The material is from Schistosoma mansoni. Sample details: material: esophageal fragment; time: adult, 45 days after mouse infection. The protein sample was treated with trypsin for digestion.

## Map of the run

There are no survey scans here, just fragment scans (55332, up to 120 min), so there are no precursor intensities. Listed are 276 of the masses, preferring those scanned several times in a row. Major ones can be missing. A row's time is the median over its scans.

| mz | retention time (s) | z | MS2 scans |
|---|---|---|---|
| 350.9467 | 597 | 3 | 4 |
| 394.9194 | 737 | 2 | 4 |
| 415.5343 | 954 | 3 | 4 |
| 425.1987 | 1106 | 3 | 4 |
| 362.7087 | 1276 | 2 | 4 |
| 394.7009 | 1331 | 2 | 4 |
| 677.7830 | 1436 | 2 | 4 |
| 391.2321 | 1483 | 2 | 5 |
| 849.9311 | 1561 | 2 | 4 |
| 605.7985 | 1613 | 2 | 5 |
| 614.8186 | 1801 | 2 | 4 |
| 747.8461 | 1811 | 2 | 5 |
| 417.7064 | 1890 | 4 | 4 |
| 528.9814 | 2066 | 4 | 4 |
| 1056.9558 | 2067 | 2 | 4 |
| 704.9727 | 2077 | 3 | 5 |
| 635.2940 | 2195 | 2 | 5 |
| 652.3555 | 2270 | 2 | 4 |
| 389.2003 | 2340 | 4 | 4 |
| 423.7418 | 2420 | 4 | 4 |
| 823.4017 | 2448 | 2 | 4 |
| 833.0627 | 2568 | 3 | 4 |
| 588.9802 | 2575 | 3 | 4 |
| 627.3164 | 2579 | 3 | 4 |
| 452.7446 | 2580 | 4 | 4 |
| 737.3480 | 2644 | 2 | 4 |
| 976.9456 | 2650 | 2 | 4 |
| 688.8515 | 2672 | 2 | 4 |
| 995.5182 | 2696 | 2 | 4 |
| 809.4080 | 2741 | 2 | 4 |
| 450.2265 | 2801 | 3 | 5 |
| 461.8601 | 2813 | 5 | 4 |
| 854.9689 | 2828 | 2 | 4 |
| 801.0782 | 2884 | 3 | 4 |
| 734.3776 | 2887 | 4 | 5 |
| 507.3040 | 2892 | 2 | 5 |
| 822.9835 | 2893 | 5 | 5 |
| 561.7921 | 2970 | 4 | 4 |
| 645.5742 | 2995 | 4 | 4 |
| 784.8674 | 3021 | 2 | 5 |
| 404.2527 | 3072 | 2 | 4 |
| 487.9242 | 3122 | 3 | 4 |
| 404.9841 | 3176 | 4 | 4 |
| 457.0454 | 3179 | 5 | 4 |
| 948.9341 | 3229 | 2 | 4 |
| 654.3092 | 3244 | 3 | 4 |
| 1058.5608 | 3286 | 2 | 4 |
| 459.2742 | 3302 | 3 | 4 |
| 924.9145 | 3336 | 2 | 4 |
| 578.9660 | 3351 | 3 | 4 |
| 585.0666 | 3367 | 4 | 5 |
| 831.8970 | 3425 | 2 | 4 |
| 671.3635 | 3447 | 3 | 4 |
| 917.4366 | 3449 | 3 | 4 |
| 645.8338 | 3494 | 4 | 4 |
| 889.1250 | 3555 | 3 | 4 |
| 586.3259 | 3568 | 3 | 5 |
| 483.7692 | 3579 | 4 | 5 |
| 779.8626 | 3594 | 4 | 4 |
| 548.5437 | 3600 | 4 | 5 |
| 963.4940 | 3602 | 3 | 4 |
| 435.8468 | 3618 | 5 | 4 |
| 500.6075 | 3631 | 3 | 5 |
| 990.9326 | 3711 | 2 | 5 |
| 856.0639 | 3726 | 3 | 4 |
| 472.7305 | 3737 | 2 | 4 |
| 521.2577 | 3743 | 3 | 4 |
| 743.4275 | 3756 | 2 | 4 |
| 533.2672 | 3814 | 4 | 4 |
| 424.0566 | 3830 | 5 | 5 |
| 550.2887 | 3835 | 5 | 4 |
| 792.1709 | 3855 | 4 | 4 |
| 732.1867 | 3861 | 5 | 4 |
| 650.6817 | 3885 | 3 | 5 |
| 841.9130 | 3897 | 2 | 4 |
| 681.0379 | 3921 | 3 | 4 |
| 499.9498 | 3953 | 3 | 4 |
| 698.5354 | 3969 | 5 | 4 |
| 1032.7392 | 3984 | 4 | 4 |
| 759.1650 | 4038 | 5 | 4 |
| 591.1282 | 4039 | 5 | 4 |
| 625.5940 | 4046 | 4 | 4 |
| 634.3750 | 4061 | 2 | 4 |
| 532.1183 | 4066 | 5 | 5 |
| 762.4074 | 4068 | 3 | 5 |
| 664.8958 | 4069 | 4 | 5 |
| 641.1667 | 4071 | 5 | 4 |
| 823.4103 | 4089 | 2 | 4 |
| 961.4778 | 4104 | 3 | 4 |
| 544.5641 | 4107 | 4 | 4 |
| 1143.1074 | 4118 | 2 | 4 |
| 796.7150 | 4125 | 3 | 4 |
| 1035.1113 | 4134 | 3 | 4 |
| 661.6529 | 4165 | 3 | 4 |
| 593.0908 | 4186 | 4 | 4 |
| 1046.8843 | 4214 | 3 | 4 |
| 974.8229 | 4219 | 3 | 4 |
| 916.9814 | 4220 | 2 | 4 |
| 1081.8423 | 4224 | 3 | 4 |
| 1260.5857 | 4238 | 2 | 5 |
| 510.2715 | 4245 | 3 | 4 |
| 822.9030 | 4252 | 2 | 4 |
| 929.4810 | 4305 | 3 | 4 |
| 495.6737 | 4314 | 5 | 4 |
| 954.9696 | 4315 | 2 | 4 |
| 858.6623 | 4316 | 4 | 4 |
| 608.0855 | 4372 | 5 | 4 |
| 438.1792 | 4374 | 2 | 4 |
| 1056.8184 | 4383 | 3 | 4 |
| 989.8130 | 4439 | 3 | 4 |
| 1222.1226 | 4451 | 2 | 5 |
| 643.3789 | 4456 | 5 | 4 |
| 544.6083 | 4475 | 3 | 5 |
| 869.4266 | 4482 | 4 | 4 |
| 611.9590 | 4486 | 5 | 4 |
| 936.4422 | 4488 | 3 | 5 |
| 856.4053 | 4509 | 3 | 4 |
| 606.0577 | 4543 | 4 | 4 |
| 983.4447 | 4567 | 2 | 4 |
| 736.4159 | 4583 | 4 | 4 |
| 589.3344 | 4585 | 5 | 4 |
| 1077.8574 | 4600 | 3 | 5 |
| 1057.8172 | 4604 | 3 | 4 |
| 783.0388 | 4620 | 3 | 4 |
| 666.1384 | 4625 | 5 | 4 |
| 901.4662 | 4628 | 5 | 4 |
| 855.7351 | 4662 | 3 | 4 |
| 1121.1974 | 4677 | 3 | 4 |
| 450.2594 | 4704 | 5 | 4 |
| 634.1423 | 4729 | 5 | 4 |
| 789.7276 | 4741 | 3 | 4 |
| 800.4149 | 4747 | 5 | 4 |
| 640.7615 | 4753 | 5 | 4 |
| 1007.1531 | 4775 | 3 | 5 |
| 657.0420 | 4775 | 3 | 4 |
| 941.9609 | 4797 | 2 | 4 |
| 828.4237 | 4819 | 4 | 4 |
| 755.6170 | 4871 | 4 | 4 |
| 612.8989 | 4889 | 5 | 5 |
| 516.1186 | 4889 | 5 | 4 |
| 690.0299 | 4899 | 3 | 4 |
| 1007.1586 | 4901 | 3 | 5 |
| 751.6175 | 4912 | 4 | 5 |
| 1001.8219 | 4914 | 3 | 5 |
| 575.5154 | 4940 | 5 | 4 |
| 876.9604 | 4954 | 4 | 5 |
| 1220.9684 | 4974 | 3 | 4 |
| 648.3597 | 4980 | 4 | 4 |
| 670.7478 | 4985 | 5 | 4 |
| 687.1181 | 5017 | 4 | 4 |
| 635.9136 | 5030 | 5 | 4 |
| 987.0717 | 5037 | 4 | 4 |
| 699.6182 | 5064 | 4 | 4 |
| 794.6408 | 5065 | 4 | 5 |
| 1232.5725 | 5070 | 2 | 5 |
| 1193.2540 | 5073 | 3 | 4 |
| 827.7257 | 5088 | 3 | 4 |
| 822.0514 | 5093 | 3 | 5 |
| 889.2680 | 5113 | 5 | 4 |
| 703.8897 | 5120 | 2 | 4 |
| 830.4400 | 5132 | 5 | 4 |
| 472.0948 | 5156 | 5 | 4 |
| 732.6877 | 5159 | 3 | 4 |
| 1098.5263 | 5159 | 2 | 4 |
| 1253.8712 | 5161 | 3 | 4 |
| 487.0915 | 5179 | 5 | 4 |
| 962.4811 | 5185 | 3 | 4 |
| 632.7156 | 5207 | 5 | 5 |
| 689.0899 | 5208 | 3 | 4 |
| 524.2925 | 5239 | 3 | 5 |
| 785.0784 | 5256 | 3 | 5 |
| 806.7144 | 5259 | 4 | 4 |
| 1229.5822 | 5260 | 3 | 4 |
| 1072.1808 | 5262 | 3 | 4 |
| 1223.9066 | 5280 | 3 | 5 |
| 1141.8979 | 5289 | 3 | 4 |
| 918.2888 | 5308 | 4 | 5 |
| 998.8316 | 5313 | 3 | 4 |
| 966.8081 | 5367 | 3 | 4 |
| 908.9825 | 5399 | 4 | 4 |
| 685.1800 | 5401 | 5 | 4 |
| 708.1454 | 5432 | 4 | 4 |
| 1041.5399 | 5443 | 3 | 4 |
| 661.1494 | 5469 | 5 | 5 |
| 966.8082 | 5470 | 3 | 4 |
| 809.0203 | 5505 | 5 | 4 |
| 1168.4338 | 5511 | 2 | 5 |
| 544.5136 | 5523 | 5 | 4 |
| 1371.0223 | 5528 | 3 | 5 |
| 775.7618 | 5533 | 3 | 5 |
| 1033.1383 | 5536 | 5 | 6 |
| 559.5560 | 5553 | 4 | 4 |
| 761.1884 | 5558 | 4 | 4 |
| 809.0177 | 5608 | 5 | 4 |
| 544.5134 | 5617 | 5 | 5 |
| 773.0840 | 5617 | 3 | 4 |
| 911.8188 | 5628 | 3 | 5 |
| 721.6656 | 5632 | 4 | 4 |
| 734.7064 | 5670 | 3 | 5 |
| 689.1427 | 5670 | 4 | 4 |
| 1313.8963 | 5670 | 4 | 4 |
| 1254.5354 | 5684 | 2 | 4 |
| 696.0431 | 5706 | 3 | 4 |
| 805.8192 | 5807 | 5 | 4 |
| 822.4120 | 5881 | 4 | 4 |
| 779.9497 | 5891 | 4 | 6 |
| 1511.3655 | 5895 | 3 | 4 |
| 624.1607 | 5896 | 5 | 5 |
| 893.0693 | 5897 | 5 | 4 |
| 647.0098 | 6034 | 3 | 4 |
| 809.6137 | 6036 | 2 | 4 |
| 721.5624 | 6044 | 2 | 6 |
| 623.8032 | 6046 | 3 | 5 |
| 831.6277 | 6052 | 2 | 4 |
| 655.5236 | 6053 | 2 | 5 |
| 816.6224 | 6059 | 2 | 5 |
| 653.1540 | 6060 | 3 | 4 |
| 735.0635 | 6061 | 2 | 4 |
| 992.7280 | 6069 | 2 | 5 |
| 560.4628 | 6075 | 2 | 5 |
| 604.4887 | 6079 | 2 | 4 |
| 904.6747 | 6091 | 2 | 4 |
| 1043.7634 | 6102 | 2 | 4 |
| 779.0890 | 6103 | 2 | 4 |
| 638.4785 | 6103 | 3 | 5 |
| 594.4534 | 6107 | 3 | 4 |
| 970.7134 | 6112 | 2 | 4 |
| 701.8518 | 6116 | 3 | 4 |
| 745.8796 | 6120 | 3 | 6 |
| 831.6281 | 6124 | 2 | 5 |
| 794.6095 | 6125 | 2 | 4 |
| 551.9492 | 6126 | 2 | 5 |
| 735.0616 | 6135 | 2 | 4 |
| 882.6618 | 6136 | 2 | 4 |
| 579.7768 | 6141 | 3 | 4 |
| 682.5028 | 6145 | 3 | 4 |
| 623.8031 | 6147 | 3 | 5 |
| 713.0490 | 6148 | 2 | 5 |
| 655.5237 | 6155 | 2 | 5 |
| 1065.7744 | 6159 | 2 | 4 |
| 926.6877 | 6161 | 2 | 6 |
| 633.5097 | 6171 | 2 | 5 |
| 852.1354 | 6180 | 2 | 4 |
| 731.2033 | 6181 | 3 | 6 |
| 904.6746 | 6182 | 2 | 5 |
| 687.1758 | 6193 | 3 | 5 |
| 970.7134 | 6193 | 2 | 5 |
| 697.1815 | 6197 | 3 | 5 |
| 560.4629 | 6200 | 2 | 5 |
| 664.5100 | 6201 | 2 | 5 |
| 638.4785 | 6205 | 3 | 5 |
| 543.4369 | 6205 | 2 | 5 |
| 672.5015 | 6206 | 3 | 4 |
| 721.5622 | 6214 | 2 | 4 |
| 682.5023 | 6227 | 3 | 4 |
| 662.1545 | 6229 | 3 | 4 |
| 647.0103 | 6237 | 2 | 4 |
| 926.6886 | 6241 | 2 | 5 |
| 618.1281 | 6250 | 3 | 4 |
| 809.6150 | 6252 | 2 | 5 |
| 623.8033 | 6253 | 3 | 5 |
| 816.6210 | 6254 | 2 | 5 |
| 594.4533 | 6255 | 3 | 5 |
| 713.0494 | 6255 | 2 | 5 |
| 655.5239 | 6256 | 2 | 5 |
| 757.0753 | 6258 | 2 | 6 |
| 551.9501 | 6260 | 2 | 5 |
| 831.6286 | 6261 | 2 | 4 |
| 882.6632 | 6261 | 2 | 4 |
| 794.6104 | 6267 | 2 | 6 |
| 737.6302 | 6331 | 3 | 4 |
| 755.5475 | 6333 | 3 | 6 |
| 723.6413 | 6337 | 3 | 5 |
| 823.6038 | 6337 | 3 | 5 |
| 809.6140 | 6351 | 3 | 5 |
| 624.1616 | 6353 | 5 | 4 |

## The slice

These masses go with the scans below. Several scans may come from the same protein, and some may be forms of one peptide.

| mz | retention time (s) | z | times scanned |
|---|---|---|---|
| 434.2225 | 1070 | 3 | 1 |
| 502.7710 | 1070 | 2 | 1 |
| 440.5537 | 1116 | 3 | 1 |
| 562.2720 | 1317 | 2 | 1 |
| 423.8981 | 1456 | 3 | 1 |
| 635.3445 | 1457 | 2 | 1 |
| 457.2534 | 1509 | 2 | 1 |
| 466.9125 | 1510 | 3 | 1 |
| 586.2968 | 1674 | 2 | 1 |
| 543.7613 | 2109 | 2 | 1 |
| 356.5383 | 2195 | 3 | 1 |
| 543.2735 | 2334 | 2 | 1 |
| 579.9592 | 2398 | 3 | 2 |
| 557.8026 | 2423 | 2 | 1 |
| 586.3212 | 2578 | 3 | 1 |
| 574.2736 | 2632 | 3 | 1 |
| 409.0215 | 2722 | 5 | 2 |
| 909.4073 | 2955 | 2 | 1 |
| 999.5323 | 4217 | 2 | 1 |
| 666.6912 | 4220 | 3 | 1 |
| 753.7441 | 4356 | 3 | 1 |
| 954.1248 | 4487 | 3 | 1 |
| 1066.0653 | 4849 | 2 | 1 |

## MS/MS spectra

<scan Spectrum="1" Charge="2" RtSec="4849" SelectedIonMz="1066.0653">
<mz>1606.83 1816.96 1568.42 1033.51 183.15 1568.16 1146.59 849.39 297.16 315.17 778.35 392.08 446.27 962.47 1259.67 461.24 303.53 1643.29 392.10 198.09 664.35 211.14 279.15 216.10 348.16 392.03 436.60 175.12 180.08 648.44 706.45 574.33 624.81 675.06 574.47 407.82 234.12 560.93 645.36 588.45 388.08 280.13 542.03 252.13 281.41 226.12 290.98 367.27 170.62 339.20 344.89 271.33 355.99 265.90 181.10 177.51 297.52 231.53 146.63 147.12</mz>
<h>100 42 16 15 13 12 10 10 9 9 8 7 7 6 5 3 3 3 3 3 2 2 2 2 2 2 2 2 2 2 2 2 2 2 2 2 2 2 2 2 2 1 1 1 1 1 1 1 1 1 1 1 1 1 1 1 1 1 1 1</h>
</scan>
Proposed sequence: QSVPIPSYLIAIAC(cam)GDLASR
Confidence in the match: high, 99%
Interpreted peaks: y1+ (175.12), y4+ (446.27), y7+ (778.35), y8+ (849.39), y9+ (962.47), y10+ (1033.51), y11+ (1146.59), y12+ (1259.67), y15+ (1606.83), y17+ (1816.96), b2+ (216.10), b3+ (315.17), b2-H2O+ (198.09), b3-H2O+ (297.16), int PI-CO (183.15), int PI (211.14), int PSY (348.16), int IPSY (461.24), int PSYLI (574.33), int PSYLIA (645.36)

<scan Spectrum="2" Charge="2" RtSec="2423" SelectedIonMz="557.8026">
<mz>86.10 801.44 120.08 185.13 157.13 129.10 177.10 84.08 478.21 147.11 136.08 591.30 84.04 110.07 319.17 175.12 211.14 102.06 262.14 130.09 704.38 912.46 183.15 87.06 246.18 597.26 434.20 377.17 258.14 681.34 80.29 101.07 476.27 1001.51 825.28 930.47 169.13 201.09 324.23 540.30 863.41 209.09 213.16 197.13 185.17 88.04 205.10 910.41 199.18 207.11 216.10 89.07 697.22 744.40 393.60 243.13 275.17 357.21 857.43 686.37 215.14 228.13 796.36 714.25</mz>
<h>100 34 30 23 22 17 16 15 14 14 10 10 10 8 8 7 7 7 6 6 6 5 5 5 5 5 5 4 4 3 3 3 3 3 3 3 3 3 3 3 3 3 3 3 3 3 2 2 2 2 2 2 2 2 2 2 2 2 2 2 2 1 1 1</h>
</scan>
Proposed sequence: IAEPLLTDDK
Confidence in the match: high, 99%
Interpreted peaks: y1+ (147.11), y2+ (262.14), y3+ (377.17), y4+ (478.21), y5+ (591.30), y6+ (704.38), y7+ (801.44), y8+ (930.47), y9+ (1001.51), b2+ (185.13), y1-H2O+ (129.10), y1-NH3+ (130.09), y6-H2O+ (686.37), y8-H2O+ (912.46), a2+ (157.13), int PL-CO (183.15), int LT-H2O (197.13), int AE (201.09), int PL (211.14), int LT (215.14), int PLL (324.23), int PLLTD (540.30), Imm-E-H2O (84.04), Imm-K-NH3 (84.08), Imm-L/I (86.10), Imm-D (88.04), Imm-E (102.06)

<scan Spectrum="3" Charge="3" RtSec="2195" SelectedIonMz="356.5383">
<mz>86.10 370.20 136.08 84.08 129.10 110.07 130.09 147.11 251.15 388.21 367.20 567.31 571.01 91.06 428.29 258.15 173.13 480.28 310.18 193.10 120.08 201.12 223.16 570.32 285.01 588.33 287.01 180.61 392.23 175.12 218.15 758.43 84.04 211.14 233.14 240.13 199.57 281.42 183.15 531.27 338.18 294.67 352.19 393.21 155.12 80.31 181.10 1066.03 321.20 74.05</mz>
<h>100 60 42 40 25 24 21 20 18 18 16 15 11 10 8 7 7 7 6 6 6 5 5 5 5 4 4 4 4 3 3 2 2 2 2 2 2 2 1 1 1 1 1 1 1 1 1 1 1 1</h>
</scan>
Proposed sequence: HLHLSLGYK
Confidence in the match: high, 99%
Interpreted peaks: y1+ (147.11), y2+ (310.18), y3+ (367.20), y4+ (480.28), y5+ (567.31), b2+ (251.15), b3+ (388.21), b5+ (588.33), b5++ (294.67), b7+ (758.43), y1-H2O+ (129.10), y1-NH3+ (130.09), b2-H2O+ (233.14), b3-H2O+ (370.20), b5-H2O+ (570.32), a2+ (223.16), int LS-CO (173.13), int LS (201.12), int SLG-H2O (240.13), int SLG (258.15), int HLS (338.18), Imm-K-NH3 (84.08), Imm-L/I (86.10), Imm-H (110.07), Imm-Y (136.08)

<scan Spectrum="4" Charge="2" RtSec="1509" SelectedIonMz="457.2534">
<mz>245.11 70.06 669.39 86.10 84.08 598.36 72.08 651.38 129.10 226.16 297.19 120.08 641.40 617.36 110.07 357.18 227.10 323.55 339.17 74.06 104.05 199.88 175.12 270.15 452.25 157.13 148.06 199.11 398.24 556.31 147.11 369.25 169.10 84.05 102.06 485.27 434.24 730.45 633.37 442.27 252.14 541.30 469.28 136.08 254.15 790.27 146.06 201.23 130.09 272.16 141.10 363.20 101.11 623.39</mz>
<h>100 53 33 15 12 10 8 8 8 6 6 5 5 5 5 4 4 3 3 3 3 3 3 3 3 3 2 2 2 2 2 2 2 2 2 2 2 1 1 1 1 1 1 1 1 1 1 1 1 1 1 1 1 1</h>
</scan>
Proposed sequence: KPTASLAPE
Confidence in the match: high, 99%
Interpreted peaks: y1+ (148.06), y2+ (245.11), b2+ (226.16), b4+ (398.24), b5+ (485.27), b6+ (598.36), b7+ (669.39), y2-H2O+ (227.10), b7-H2O+ (651.38), a7+ (641.40), int AP-CO (141.10), int AP (169.10), int PT (199.11), int PTA-H2O (252.14), int ASL-H2O (254.15), int PTA (270.15), int ASL (272.16), int PTAS (357.18), int PTASLA (541.30), Imm-P (70.06), Imm-T (74.06), Imm-E-H2O (84.05), Imm-K-NH3 (84.08), Imm-L/I (86.10), Imm-E (102.06)

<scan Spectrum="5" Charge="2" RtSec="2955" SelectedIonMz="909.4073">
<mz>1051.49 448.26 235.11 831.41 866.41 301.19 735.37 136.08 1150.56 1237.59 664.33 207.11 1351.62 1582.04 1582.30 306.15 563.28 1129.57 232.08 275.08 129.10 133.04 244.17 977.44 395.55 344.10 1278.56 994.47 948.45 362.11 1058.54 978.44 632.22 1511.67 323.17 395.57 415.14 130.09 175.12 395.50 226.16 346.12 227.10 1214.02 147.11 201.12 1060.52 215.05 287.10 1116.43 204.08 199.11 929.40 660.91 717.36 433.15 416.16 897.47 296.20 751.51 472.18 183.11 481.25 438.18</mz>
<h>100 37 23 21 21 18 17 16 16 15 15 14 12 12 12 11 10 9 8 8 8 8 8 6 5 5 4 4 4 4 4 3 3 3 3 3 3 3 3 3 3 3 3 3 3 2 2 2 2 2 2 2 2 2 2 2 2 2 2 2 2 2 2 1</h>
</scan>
Proposed sequence: unknown
A peptide near this m/z would explain some peaks: YAAC(cam)NSVGQMATDFGPK/2 at m/z 908.90, with y1+ (147.11), b2+ (235.11), y2+ (244.17), y3+ (301.19), b3+ (306.15), y4+ (448.26), y5+ (563.28), y6+ (664.33), y7+ (735.37), y8+ (866.41), y9+ (994.47), y10+ (1051.49), y11+ (1150.56), y12+ (1237.59), y13+ (1351.62), y14+ (1511.67)

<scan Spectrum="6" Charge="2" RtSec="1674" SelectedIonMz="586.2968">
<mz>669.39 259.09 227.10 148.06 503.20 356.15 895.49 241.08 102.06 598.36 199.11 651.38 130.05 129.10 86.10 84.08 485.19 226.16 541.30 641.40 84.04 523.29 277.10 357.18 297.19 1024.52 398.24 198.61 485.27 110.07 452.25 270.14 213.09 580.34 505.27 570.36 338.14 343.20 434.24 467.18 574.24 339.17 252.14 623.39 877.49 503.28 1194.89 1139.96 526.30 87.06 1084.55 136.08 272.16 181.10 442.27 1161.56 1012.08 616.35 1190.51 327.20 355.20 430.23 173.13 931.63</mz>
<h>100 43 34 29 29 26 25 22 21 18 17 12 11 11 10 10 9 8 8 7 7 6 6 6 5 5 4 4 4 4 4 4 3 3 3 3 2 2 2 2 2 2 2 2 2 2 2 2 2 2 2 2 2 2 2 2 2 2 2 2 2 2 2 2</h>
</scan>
Against scan 4, the neutral mass is about 258.09 Da heavier. The peaks in common include that scan's b2+, b4+, b5+, b6+, b7+ and y1+. Shifted by that mass: that scan's y2+ to 503.20 (y4+ here).
Proposed sequence: KPTASLAPEEE
Confidence in the match: high, 99%
Interpreted peaks: y1+ (148.06), y2+ (277.10), y4+ (503.20), y5+ (574.24), b2+ (226.16), b3+ (327.20), b4+ (398.24), b5+ (485.27), b6+ (598.36), b7+ (669.39), b9+ (895.49), b10+ (1024.52), y1-H2O+ (130.05), y2-H2O+ (259.09), y4-H2O+ (485.19), b6-H2O+ (580.34), b7-H2O+ (651.38), b9-H2O+ (877.49), a6+ (570.36), a7+ (641.40), int PT-H2O (181.10), int PT (199.11), int PE (227.10), int PTA-H2O (252.14), int PTA (270.14), int ASL (272.16), int PEE-H2O (338.14), int ASLA (343.20), int PEE (356.15), int PTAS (357.18), int PTASLA (541.30), Imm-K-NH3 (84.08), Imm-L/I (86.10), Imm-E (102.06)

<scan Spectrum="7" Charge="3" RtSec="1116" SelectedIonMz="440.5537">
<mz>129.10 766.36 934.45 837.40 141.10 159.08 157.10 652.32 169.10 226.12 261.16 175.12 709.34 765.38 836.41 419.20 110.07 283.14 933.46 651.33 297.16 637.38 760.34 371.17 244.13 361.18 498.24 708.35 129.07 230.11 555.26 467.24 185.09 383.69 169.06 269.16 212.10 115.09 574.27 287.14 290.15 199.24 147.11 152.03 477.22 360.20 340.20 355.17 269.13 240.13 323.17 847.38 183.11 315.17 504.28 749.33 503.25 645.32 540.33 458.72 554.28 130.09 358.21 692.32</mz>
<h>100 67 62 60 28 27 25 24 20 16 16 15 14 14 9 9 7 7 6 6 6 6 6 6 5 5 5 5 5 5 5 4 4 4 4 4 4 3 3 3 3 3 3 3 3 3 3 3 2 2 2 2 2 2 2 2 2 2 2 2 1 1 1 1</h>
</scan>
Proposed sequence: GVSAAPAGGPGHAN(deam)R
Confidence in the match: high, 99%
Interpreted peaks: y1+ (175.12), y2+ (290.15), y3+ (361.18), y4+ (498.24), y5+ (555.26), y6+ (652.32), y7+ (709.34), y7++ (355.17), y8+ (766.36), y8++ (383.69), y9+ (837.40), y9++ (419.20), y10+ (934.45), y11++ (503.25), b2+ (157.10), b3+ (244.13), b4+ (315.17), y8-NH3+ (749.33), b3-H2O+ (226.12), b4-H2O+ (297.16), a2+ (129.10), int AG (129.07), int AP-CO (141.10), int SA (159.08), int AP (169.10), int GGP (212.10), int SAA (230.11), int AAP (240.13), int GGPG (269.13), int PAGG (283.14), Imm-H (110.07)

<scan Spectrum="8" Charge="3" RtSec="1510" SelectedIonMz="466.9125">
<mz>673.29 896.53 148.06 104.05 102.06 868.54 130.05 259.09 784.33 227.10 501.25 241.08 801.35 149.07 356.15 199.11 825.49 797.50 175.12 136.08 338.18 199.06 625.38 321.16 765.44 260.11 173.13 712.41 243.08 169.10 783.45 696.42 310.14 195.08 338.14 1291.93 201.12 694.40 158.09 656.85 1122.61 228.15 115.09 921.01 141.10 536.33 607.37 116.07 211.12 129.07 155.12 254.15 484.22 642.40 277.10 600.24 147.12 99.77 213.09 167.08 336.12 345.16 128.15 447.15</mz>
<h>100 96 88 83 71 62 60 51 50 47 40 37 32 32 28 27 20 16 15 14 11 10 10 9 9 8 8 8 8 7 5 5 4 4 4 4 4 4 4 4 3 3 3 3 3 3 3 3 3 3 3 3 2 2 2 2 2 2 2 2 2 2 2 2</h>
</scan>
Compared with scan 6, the neutral mass is about 227.14 Da heavier. Shared peaks include scan 6's y1+ and y2+. Moved by the same mass: that scan's b4+ to 625.38 (b6+ here), b5+ to 712.41 (b7+ here), b6+ to 825.49 (b8+ here), b7+ to 896.53 (b9+ here).
Proposed sequence: ARKPTASLAPEEE
Confidence in the match: high, 99%
Interpreted peaks: y1+ (148.06), y2+ (277.10), b2+ (228.15), b6+ (625.38), b7+ (712.41), b8+ (825.49), b9+ (896.53), y1-H2O+ (130.05), y2-H2O+ (259.09), b2-NH3+ (211.12), b5-H2O+ (536.33), b6-H2O+ (607.37), b7-H2O+ (694.40), a8+ (797.50), a9+ (868.54), int PEE-H2O (338.14), int PEE (356.15), Imm-E (102.06)

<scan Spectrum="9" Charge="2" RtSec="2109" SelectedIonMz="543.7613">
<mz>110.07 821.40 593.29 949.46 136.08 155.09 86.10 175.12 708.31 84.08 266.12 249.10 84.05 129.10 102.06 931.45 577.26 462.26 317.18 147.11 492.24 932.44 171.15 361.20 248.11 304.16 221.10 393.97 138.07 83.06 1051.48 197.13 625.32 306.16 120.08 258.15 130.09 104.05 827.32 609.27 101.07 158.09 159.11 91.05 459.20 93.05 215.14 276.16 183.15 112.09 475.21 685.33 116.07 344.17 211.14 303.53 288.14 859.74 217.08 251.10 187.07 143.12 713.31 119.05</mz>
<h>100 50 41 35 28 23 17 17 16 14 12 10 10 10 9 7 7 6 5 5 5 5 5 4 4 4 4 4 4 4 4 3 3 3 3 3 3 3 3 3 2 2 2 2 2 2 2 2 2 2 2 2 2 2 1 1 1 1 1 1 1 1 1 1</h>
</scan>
Proposed sequence: HQLDTWMR
Confidence in the match: high, 99%
Interpreted peaks: y1+ (175.12), y2+ (306.16), y3+ (492.24), y4+ (593.29), y5+ (708.31), y6+ (821.40), y7+ (949.46), b2+ (266.12), y1-NH3+ (158.09), y3-NH3+ (475.21), y7-H2O+ (931.45), y7-NH3+ (932.44), b2-H2O+ (248.11), b2-NH3+ (249.10), b3-H2O+ (361.20), int DT (217.08), int TW (288.14), Imm-Q-NH3 (84.05), Imm-L/I (86.10), Imm-Q (101.07), Imm-M (104.05), Imm-H (110.07), Imm-R-NH3 (112.09)

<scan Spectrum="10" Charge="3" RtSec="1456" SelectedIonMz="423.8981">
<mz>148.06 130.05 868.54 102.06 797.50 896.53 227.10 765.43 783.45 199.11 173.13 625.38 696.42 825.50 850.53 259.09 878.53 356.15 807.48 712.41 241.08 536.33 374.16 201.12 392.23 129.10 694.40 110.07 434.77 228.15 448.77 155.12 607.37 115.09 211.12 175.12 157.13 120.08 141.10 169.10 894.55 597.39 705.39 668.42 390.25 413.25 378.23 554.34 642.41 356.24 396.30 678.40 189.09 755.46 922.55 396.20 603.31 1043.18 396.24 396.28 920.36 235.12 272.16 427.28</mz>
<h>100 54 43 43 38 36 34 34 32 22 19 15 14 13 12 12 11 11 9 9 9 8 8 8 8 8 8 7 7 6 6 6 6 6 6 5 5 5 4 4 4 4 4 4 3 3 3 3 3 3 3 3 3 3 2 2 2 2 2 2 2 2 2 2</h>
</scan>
Compared with scan 8, the neutral mass is about 129.04 Da lighter. Recurring here: that scan's b2+, b6+, b7+, b8+, b9+ and y1+.
Proposed sequence: ARKPTASLAPEE
Confidence in the match: high, 99%
Interpreted peaks: y1+ (148.06), y3+ (374.16), b2+ (228.15), b3+ (356.24), b5+ (554.34), b6+ (625.38), b7+ (712.41), b8+ (825.50), b8++ (413.25), b9+ (896.53), b9++ (448.77), y1-H2O+ (130.05), y2-H2O+ (259.09), y3-H2O+ (356.15), b2-NH3+ (211.12), b5-H2O+ (536.33), b6-H2O+ (607.37), b7-H2O+ (694.40), b8-H2O+ (807.48), b9-H2O+ (878.53), a6+ (597.39), a8+ (797.50), a9+ (868.54), int AP-CO (141.10), int AP (169.10), int SL-CO (173.13), int PT (199.11), int SL (201.12), int PE (227.10), int ASL (272.16), Imm-E (102.06)

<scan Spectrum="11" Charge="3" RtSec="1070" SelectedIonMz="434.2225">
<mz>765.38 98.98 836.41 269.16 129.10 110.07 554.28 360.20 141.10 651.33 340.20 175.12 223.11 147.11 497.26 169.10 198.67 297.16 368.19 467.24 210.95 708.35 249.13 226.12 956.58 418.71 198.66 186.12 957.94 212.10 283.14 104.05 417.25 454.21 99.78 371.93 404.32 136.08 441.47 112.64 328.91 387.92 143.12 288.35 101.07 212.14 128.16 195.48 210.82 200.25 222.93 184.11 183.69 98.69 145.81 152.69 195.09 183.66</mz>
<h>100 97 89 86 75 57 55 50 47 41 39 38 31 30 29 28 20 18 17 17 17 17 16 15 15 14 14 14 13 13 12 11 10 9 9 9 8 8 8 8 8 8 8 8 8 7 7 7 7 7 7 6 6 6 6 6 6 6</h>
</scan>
Proposed sequence: GVS(-h2o)AAPAGGPGHANR
Confidence in the match: fairly high, 85%
Interpreted peaks: y1+ (175.12), y3+ (360.20), y4+ (497.26), y4++ (249.13), y5+ (554.28), y6+ (651.33), y7+ (708.35), y8+ (765.38), y9+ (836.41), y9++ (418.71), y10++ (467.24), b3+ (226.12), b4+ (297.16), b5+ (368.19), a2+ (129.10), a4+ (269.16), a5+ (340.20), int VS(-h2o)-CO (141.10), int VS(-h2o) (169.10), int GH (195.09), int S(-h2o)AA (212.10), int PAGG (283.14), Imm-H (110.07)

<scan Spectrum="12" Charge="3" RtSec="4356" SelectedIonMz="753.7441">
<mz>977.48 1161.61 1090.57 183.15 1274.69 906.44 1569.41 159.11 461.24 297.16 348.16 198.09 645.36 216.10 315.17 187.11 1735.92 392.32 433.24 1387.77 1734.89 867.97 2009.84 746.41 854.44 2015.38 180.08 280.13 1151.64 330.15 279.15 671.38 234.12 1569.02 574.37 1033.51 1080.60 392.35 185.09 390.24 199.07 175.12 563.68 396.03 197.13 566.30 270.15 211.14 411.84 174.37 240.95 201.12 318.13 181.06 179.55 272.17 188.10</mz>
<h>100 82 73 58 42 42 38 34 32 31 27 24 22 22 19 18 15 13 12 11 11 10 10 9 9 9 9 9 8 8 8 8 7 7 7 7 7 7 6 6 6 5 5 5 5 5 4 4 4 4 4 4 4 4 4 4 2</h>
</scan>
Relative to scan 1, this peptide measures about 128.09 Da heavier. Shared peaks include that scan's b2+ and b3+. Shifted by that mass: scan 1's y4+ to 574.37 (y5+ here), y7+ to 906.44 (y8+ here), y8+ to 977.48 (y9+ here), y9+ to 1090.57 (y10+ here), y10+ to 1161.61 (y11+ here).
Proposed sequence: QSVPIPSYLIAIAC(cam)GDLASRK
Confidence in the match: high, 99%
Interpreted peaks: y3+ (390.24), y5+ (574.37), y7+ (746.41), y8+ (906.44), y9+ (977.48), y10+ (1090.57), y11+ (1161.61), y12+ (1274.69), y13+ (1387.77), y16++ (867.97), b2+ (216.10), b3+ (315.17), y6-H2O+ (671.38), b2-H2O+ (198.09), b2-NH3+ (199.07), b3-H2O+ (297.16), b8-H2O+ (854.44), b10-H2O+ (1080.60), b11-H2O+ (1151.64), a2+ (188.10), int SV-CO (159.11), int PI-CO (183.15), int PS (185.09), int SV (187.11), int VP (197.13), int PI (211.14), int PSY-H2O (330.15), int PSY (348.16), int IPSY (461.24), int PSYLIA (645.36)

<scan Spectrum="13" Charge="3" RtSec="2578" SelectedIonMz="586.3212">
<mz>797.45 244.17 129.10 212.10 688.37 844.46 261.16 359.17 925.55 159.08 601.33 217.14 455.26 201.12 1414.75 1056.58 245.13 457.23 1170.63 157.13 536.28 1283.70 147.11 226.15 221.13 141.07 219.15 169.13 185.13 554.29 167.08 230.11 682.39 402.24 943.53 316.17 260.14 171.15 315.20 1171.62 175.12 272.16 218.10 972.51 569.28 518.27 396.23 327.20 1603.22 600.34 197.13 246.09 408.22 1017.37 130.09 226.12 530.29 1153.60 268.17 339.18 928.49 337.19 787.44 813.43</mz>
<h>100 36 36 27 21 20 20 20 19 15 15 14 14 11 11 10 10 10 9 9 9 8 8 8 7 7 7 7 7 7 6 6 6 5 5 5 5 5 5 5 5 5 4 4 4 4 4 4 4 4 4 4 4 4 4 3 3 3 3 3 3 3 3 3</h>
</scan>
Proposed sequence: ASALMLNMKPVAQSAPK
Confidence in the match: high, 99%
Interpreted peaks: y1+ (147.11), y2+ (244.17), y3+ (315.20), y4+ (402.24), y5+ (530.29), y6+ (601.33), y8+ (797.45), y9+ (925.55), y10+ (1056.58), y11+ (1170.63), y13+ (1414.75), b2+ (159.08), b3+ (230.11), y1-H2O+ (129.10), y1-NH3+ (130.09), y2-H2O+ (226.15), y7-H2O+ (682.39), y11-NH3+ (1153.60), b2-H2O+ (141.07), b3-H2O+ (212.10), int AL-CO (157.13), int PV-CO (169.13), int AL (185.13), int PV (197.13), int LM-CO (217.14), int NM-CO (218.10), int LM (245.13), int NM (246.09), int MK (260.14), int PVA (268.17), int SAL (272.16), int ALM (316.17), int MLN (359.17), int PVAQ (396.23), int PVAQSA (554.29)

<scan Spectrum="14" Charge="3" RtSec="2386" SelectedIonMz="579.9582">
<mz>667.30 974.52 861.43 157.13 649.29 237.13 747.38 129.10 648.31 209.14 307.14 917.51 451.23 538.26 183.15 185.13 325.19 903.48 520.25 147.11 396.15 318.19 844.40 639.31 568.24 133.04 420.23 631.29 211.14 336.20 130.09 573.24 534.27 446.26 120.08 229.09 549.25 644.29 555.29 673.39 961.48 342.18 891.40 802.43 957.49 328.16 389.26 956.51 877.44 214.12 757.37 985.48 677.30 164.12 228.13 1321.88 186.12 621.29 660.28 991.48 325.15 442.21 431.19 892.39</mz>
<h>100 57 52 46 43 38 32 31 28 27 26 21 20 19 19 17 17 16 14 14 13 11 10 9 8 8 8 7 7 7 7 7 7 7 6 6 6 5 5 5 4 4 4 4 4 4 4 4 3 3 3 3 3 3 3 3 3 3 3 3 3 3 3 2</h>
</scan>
Proposed sequence: HVVDSEPLNVNNLC(cam)K
Confidence in the match: high, 99%
Interpreted peaks: y1+ (147.11), y2+ (307.14), y3+ (420.23), y4+ (534.27), y5+ (648.31), y6+ (747.38), y7+ (861.43), y8+ (974.52), b2+ (237.13), b3+ (336.20), b4+ (451.23), b5+ (538.26), b6+ (667.30), b8+ (877.44), b9+ (991.48), y1-H2O+ (129.10), y1-NH3+ (130.09), y5-NH3+ (631.29), y7-NH3+ (844.40), y8-NH3+ (957.49), b3-H2O+ (318.19), b5-H2O+ (520.25), b6-H2O+ (649.29), b6-H2O++ (325.15), a2+ (209.14), a6+ (639.31), int PL-CO (183.15), int NV-CO (186.12), int PL (211.14), int NV (214.12), int LN (228.13), int NN (229.09), int PLN (325.19), int NVN (328.16), int NNL (342.18), int NVNN (442.21), Imm-C(cam) (133.04)
Likely co-fragmented peptide: AIATENLDIAK/2 at m/z 579.82, with b2+ (185.13), y4+ (446.26), y6+ (673.39), y7+ (802.43), y8+ (903.48)

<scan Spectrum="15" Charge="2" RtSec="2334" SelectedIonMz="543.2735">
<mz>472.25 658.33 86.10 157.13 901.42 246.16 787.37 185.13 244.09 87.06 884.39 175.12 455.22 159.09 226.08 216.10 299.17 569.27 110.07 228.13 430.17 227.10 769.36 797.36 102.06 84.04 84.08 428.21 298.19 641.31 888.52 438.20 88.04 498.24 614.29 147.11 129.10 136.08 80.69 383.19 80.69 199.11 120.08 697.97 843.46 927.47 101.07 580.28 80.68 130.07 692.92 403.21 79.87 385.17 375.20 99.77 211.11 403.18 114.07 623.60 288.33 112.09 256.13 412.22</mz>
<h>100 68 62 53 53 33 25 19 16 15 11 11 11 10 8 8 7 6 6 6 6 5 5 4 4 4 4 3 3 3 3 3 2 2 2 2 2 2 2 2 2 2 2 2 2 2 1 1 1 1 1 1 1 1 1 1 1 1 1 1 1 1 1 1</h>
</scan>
Proposed sequence: ALNEWPEAR
Confidence in the match: high, 99%
Interpreted peaks: y1+ (175.12), y2+ (246.16), y3+ (375.20), y4+ (472.25), y5+ (658.33), y6+ (787.37), y7+ (901.42), b2+ (185.13), b3+ (299.17), b4+ (428.21), b5+ (614.29), y4-NH3+ (455.22), y5-NH3+ (641.31), y6-H2O+ (769.36), y7-NH3+ (884.39), a2+ (157.13), int PE-CO (199.11), int NE-CO (216.10), int NE-H2O (226.08), int PE (227.10), int LN (228.13), int NE (244.09), int NEW (430.17), Imm-E-H2O (84.04), Imm-L/I (86.10), Imm-N (87.06), Imm-E (102.06), Imm-R-NH3 (112.09), Imm-W (159.09)

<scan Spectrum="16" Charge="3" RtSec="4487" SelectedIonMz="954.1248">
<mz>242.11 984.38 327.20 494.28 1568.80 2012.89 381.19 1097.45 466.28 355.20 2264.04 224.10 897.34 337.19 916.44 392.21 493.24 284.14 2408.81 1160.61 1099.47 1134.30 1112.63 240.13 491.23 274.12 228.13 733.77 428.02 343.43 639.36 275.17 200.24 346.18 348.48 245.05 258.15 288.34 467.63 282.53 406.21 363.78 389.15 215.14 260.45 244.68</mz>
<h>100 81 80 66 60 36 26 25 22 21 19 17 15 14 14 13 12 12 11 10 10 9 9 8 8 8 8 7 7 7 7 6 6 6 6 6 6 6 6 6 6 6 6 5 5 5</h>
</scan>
Proposed sequence: SPGLPPWIPKFDADELLSEC(cam)DSMQK
Confidence in the match: fairly high, 90%
Interpreted peaks: y2+ (275.17), y3+ (406.21), y4+ (493.24), y7+ (897.34), y8+ (984.38), y9+ (1097.45), y17+ (2012.89), b3+ (242.11), b4+ (355.20), y2-NH3+ (258.15), b3-H2O+ (224.10), b4-H2O+ (337.19), a4+ (327.20), int PW (284.14), int PPW (381.19), int LPPW (494.28)

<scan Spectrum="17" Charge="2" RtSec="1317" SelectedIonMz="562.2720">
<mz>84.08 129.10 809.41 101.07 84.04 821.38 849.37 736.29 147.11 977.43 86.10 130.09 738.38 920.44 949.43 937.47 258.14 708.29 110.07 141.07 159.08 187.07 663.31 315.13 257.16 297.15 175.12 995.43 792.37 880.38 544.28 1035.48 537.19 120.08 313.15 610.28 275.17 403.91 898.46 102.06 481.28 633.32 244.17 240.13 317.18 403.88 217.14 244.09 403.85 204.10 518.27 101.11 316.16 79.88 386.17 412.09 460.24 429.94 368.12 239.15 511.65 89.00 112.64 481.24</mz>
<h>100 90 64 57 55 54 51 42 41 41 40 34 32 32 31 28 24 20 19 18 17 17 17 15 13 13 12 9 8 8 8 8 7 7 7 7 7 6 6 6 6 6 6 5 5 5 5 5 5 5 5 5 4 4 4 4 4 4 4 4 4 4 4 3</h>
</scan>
Proposed sequence: ADQAEQALQK and a sodium ion in place of a proton (+21.982 Da), position not fixed by the fragments
Confidence in the match: fairly high, 90%
Interpreted peaks: y1+ (147.11), y2+ (275.17), y6+ (738.38), y7+ (809.41), y8+ (937.47), b2+ (187.07), b3+ (315.13), b4+ (386.17), b5+ (537.19), b7+ (736.29), b8+ (849.37), b9+ (977.43), y1-H2O+ (129.10), y1-NH3+ (130.09), y2-H2O+ (257.16), y2-NH3+ (258.14), y8-NH3+ (920.44), y8-H2O++ (460.24), a2+ (159.08), a7+ (708.29), a8+ (821.38), a9+ (949.43), int DQ (244.09), Imm-Q-NH3 (84.04), Imm-K-NH3 (84.08), Imm-L/I (86.10), Imm-Q (101.07), Imm-K (101.11)

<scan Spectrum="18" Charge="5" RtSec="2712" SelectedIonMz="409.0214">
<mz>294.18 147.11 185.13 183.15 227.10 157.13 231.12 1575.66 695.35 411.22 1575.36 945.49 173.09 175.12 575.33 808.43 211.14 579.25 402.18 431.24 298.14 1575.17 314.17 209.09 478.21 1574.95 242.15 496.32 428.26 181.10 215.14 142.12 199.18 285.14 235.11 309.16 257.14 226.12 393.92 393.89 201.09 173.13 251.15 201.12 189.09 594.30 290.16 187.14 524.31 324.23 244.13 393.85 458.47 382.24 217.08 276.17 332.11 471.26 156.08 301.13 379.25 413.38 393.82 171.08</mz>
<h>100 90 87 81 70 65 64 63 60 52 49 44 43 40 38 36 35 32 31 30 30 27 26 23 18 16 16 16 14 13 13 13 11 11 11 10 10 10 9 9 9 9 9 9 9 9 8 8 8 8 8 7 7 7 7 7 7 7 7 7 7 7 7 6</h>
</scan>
Proposed sequence: IAEPLLTDDKHLTYHFK
Confidence in the match: high, 99%
Interpreted peaks: y1+ (147.11), y2+ (294.18), y3+ (431.24), y4+ (594.30), y5+ (695.35), y6+ (808.43), y7+ (945.49), b2+ (185.13), b3+ (314.17), b4+ (411.22), b5+ (524.31), y2-H2O+ (276.17), a2+ (157.13), int AEP (298.14), int PLL (324.23), int TDD (332.11), int KHL (379.25), int TYH (402.18)

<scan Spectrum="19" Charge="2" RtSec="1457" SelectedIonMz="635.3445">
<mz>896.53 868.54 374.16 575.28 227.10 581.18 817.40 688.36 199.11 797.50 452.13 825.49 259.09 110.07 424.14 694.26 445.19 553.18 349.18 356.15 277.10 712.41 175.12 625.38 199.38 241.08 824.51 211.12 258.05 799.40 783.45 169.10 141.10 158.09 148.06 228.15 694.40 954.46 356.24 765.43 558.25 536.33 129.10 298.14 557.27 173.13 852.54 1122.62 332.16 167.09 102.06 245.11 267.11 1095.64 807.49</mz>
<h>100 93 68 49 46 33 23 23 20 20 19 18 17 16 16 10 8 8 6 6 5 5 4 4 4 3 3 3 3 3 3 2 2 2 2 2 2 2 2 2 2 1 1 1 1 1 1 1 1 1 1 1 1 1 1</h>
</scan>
The same neutral mass as scan 10, in a different charge state and at about the same time. The peaks in common include that scan's b2+, b3+, b6+, b7+, b8+, b9+, y1+ and y3+.
Proposed sequence: ARKPTASLAPEE
Confidence in the match: high, 99%
Interpreted peaks: y1+ (148.06), y2+ (277.10), y3+ (374.16), y4+ (445.19), b2+ (228.15), b3+ (356.24), b6+ (625.38), b7+ (712.41), b8+ (825.49), b9+ (896.53), b11+ (1122.62), y2-H2O+ (259.09), y3-H2O+ (356.15), b2-NH3+ (211.12), b5-H2O+ (536.33), b7-H2O+ (694.40), b8-H2O+ (807.49), a8+ (797.50), a9+ (868.54), int AP-CO (141.10), int AP (169.10), int PT (199.11), int PE (227.10), int APE (298.14), Imm-E (102.06)

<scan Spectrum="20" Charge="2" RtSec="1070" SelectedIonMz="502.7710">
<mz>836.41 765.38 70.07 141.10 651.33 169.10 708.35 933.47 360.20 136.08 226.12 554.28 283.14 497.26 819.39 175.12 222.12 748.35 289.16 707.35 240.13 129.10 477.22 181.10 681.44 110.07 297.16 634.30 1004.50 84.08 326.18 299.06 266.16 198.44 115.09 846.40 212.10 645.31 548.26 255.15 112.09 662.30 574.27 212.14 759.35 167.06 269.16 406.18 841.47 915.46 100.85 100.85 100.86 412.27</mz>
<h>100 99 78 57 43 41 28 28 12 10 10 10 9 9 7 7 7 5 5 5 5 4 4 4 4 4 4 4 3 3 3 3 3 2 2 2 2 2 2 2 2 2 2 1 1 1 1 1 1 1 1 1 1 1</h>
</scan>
Proposed sequence: YC(cam)GLVHKK
Confidence in the match: fairly high, 90%
Interpreted peaks: y3+ (412.27), y6+ (681.44), y7+ (841.47), y1-H2O+ (129.10), Imm-K-NH3 (84.08), Imm-H (110.07), Imm-Y (136.08)

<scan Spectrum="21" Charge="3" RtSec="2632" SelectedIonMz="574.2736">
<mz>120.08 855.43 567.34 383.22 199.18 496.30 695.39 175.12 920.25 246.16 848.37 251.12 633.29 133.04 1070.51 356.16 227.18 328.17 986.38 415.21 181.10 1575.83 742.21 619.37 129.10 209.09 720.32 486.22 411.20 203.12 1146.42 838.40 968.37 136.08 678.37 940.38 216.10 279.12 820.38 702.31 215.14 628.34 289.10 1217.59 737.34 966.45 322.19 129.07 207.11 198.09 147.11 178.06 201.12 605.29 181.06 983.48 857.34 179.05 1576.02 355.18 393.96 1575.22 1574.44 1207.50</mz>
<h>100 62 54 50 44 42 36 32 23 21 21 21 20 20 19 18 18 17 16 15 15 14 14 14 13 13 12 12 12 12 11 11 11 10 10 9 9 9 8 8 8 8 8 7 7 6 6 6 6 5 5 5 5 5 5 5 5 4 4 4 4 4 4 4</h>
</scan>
Proposed sequence: QPFMFSQC(cam)QAIHAR
Confidence in the match: high, 99%
Interpreted peaks: y1+ (175.12), y2+ (246.16), y3+ (383.22), y4+ (496.30), y5+ (567.34), y6+ (695.39), y7+ (855.43), y8+ (983.48), y9+ (1070.51), y10+ (1217.59), y6-NH3+ (678.37), y7-NH3+ (838.40), y8-NH3+ (966.45), b2-NH3+ (209.09), b3-H2O+ (355.18), b3-NH3+ (356.16), b4-H2O+ (486.22), b5-H2O+ (633.29), b6-H2O+ (720.32), b7-H2O+ (848.37), b10-H2O+ (1207.50), int SQ-H2O (198.09), int SQ (216.10), int FM-CO (251.12), int FM (279.12), int QC(cam) (289.10), int AIH (322.19), Imm-F (120.08), Imm-C(cam) (133.04)

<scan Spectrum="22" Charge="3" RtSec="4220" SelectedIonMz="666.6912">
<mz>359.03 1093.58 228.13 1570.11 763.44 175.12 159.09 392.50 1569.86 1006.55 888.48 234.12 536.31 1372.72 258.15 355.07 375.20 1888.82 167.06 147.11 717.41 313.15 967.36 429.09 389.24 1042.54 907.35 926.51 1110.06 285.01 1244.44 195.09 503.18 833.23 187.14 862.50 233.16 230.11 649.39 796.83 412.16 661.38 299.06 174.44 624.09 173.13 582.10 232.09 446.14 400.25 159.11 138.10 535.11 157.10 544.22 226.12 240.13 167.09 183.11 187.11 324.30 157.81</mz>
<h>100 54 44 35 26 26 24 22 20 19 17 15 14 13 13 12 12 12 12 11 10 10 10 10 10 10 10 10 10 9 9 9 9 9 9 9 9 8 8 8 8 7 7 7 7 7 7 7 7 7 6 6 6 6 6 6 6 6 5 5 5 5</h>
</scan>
Proposed sequence: INFSTQTISGSVNIFLEK
Confidence in the match: high, 99%
Interpreted peaks: y1+ (147.11), y3+ (389.24), y4+ (536.31), y5+ (649.39), y6+ (763.44), y7+ (862.50), y9+ (1006.55), y10+ (1093.58), b2+ (228.13), b3+ (375.20), y2-H2O+ (258.15), int SGS (232.09)

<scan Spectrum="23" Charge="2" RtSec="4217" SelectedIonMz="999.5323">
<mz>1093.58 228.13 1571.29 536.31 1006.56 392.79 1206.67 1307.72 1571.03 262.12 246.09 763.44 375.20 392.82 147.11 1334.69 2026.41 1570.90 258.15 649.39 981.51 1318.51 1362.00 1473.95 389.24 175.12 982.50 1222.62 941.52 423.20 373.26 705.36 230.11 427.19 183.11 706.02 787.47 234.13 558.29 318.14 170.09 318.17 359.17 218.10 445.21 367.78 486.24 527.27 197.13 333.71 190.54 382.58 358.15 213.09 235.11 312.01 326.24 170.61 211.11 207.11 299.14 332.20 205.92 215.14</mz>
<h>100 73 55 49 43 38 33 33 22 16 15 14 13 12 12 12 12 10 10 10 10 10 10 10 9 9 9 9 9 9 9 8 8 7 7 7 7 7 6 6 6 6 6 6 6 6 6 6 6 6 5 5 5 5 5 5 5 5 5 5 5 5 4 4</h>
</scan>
The same neutral mass as scan 22, at another charge and at about the same time. Recurring here: scan 22's b3+, y1+, y3+, y4+, y5+, y6+, y9+ and y10+.
Proposed sequence: INFSTQTISGSVNIFLEK
Confidence in the match: high, 99%
Interpreted peaks: y1+ (147.11), y3+ (389.24), y4+ (536.31), y5+ (649.39), y6+ (763.44), y9+ (1006.56), y10+ (1093.58), y11+ (1206.67), y12+ (1307.72), b2+ (228.13), b3+ (375.20), y2-H2O+ (258.15), b2-NH3+ (211.11), b4-NH3+ (445.21), int TI-H2O (197.13), int FS-CO (207.11), int TI (215.14), int TQ (230.11), int NF-CO (234.13), int FS (235.11), int NF (262.12)

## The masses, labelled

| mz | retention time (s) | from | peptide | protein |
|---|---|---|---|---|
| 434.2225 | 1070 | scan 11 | GVS(-h2o)AAPAGGPGHANR | Paramyosin (A0A3Q0KIP4) |
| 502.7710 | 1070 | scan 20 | YC(cam)GLVHKK | Large ribosomal subunit protein eL28 (G4VSC8) |
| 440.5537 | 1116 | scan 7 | GVSAAPAGGPGHAN(deam)R | Paramyosin (A0A3Q0KIP4) |
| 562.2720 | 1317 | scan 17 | ADQAEQALQK with a sodium ion in place of a proton (+21.982 Da) (unlocalised) | Paramyosin (A0A3Q0KIP4) |
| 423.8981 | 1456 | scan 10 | ARKPTASLAPEE | Paramyosin (A0A3Q0KIP4) |
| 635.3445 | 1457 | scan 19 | ARKPTASLAPEE | Paramyosin (A0A3Q0KIP4) |
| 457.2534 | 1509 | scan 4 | KPTASLAPE | Paramyosin (A0A3Q0KIP4) |
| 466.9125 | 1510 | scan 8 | ARKPTASLAPEEE | Paramyosin (A0A3Q0KIP4) |
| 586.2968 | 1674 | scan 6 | KPTASLAPEEE | Paramyosin (A0A3Q0KIP4) |
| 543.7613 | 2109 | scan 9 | HQLDTWMR | Leukotriene A4 hydrolase (M01 family) (G4M023) |
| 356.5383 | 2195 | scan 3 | HLHLSLGYK | Leukotriene A4 hydrolase (M01 family) (G4M023) |
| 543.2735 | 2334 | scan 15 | ALNEWPEAR | Leukotriene A4 hydrolase (M01 family) (G4M023) |
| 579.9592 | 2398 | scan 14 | HVVDSEPLNVNNLC(cam)K | Leukotriene A4 hydrolase (M01 family) (G4M023) |
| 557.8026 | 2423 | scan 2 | IAEPLLTDDK | Leukotriene A4 hydrolase (M01 family) (G4M023) |
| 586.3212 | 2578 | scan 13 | ASALMLNMKPVAQSAPK | Large ribosomal subunit protein eL28 (G4VSC8) |
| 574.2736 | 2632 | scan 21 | QPFMFSQC(cam)QAIHAR | Leukotriene A4 hydrolase (M01 family) (G4M023) |
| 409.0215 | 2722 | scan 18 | IAEPLLTDDKHLTYHFK | Leukotriene A4 hydrolase (M01 family) (G4M023) |
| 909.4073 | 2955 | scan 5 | not assigned | - |
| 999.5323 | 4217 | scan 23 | INFSTQTISGSVNIFLEK | Leukotriene A4 hydrolase (M01 family) (G4M023) |
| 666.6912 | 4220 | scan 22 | INFSTQTISGSVNIFLEK | Leukotriene A4 hydrolase (M01 family) (G4M023) |
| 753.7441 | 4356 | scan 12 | QSVPIPSYLIAIAC(cam)GDLASRK | Leukotriene A4 hydrolase (M01 family) (G4M023) |
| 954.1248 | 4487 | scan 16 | SPGLPPWIPKFDADELLSEC(cam)DSMQK | Leukotriene A4 hydrolase (M01 family) (G4M023) |
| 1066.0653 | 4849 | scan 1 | QSVPIPSYLIAIAC(cam)GDLASR | Leukotriene A4 hydrolase (M01 family) (G4M023) |

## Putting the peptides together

- Scans 1, 2, 3, 9, 12, 14, 15, 16, 18, 21, 22 and 23: 11 peptides of Leukotriene A4 hydrolase (M01 family) (G4M023). These scans cover residues 27-44, 128-141, 175-212, 338-346, 439-471, 506-520 and 574-582 of its 620 residues.
- Scans 4, 6, 7, 8, 10, 11, 17 and 19: 6 peptides of Paramyosin (A0A3Q0KIP4). These scans cover residues 1896-1905 and 1919-1946 of its 1946 residues.
- Scans 13 and 20: 2 peptides of Large ribosomal subunit protein eL28 (G4VSC8). These scans cover residues 40-47 and 114-130 of its 134 residues.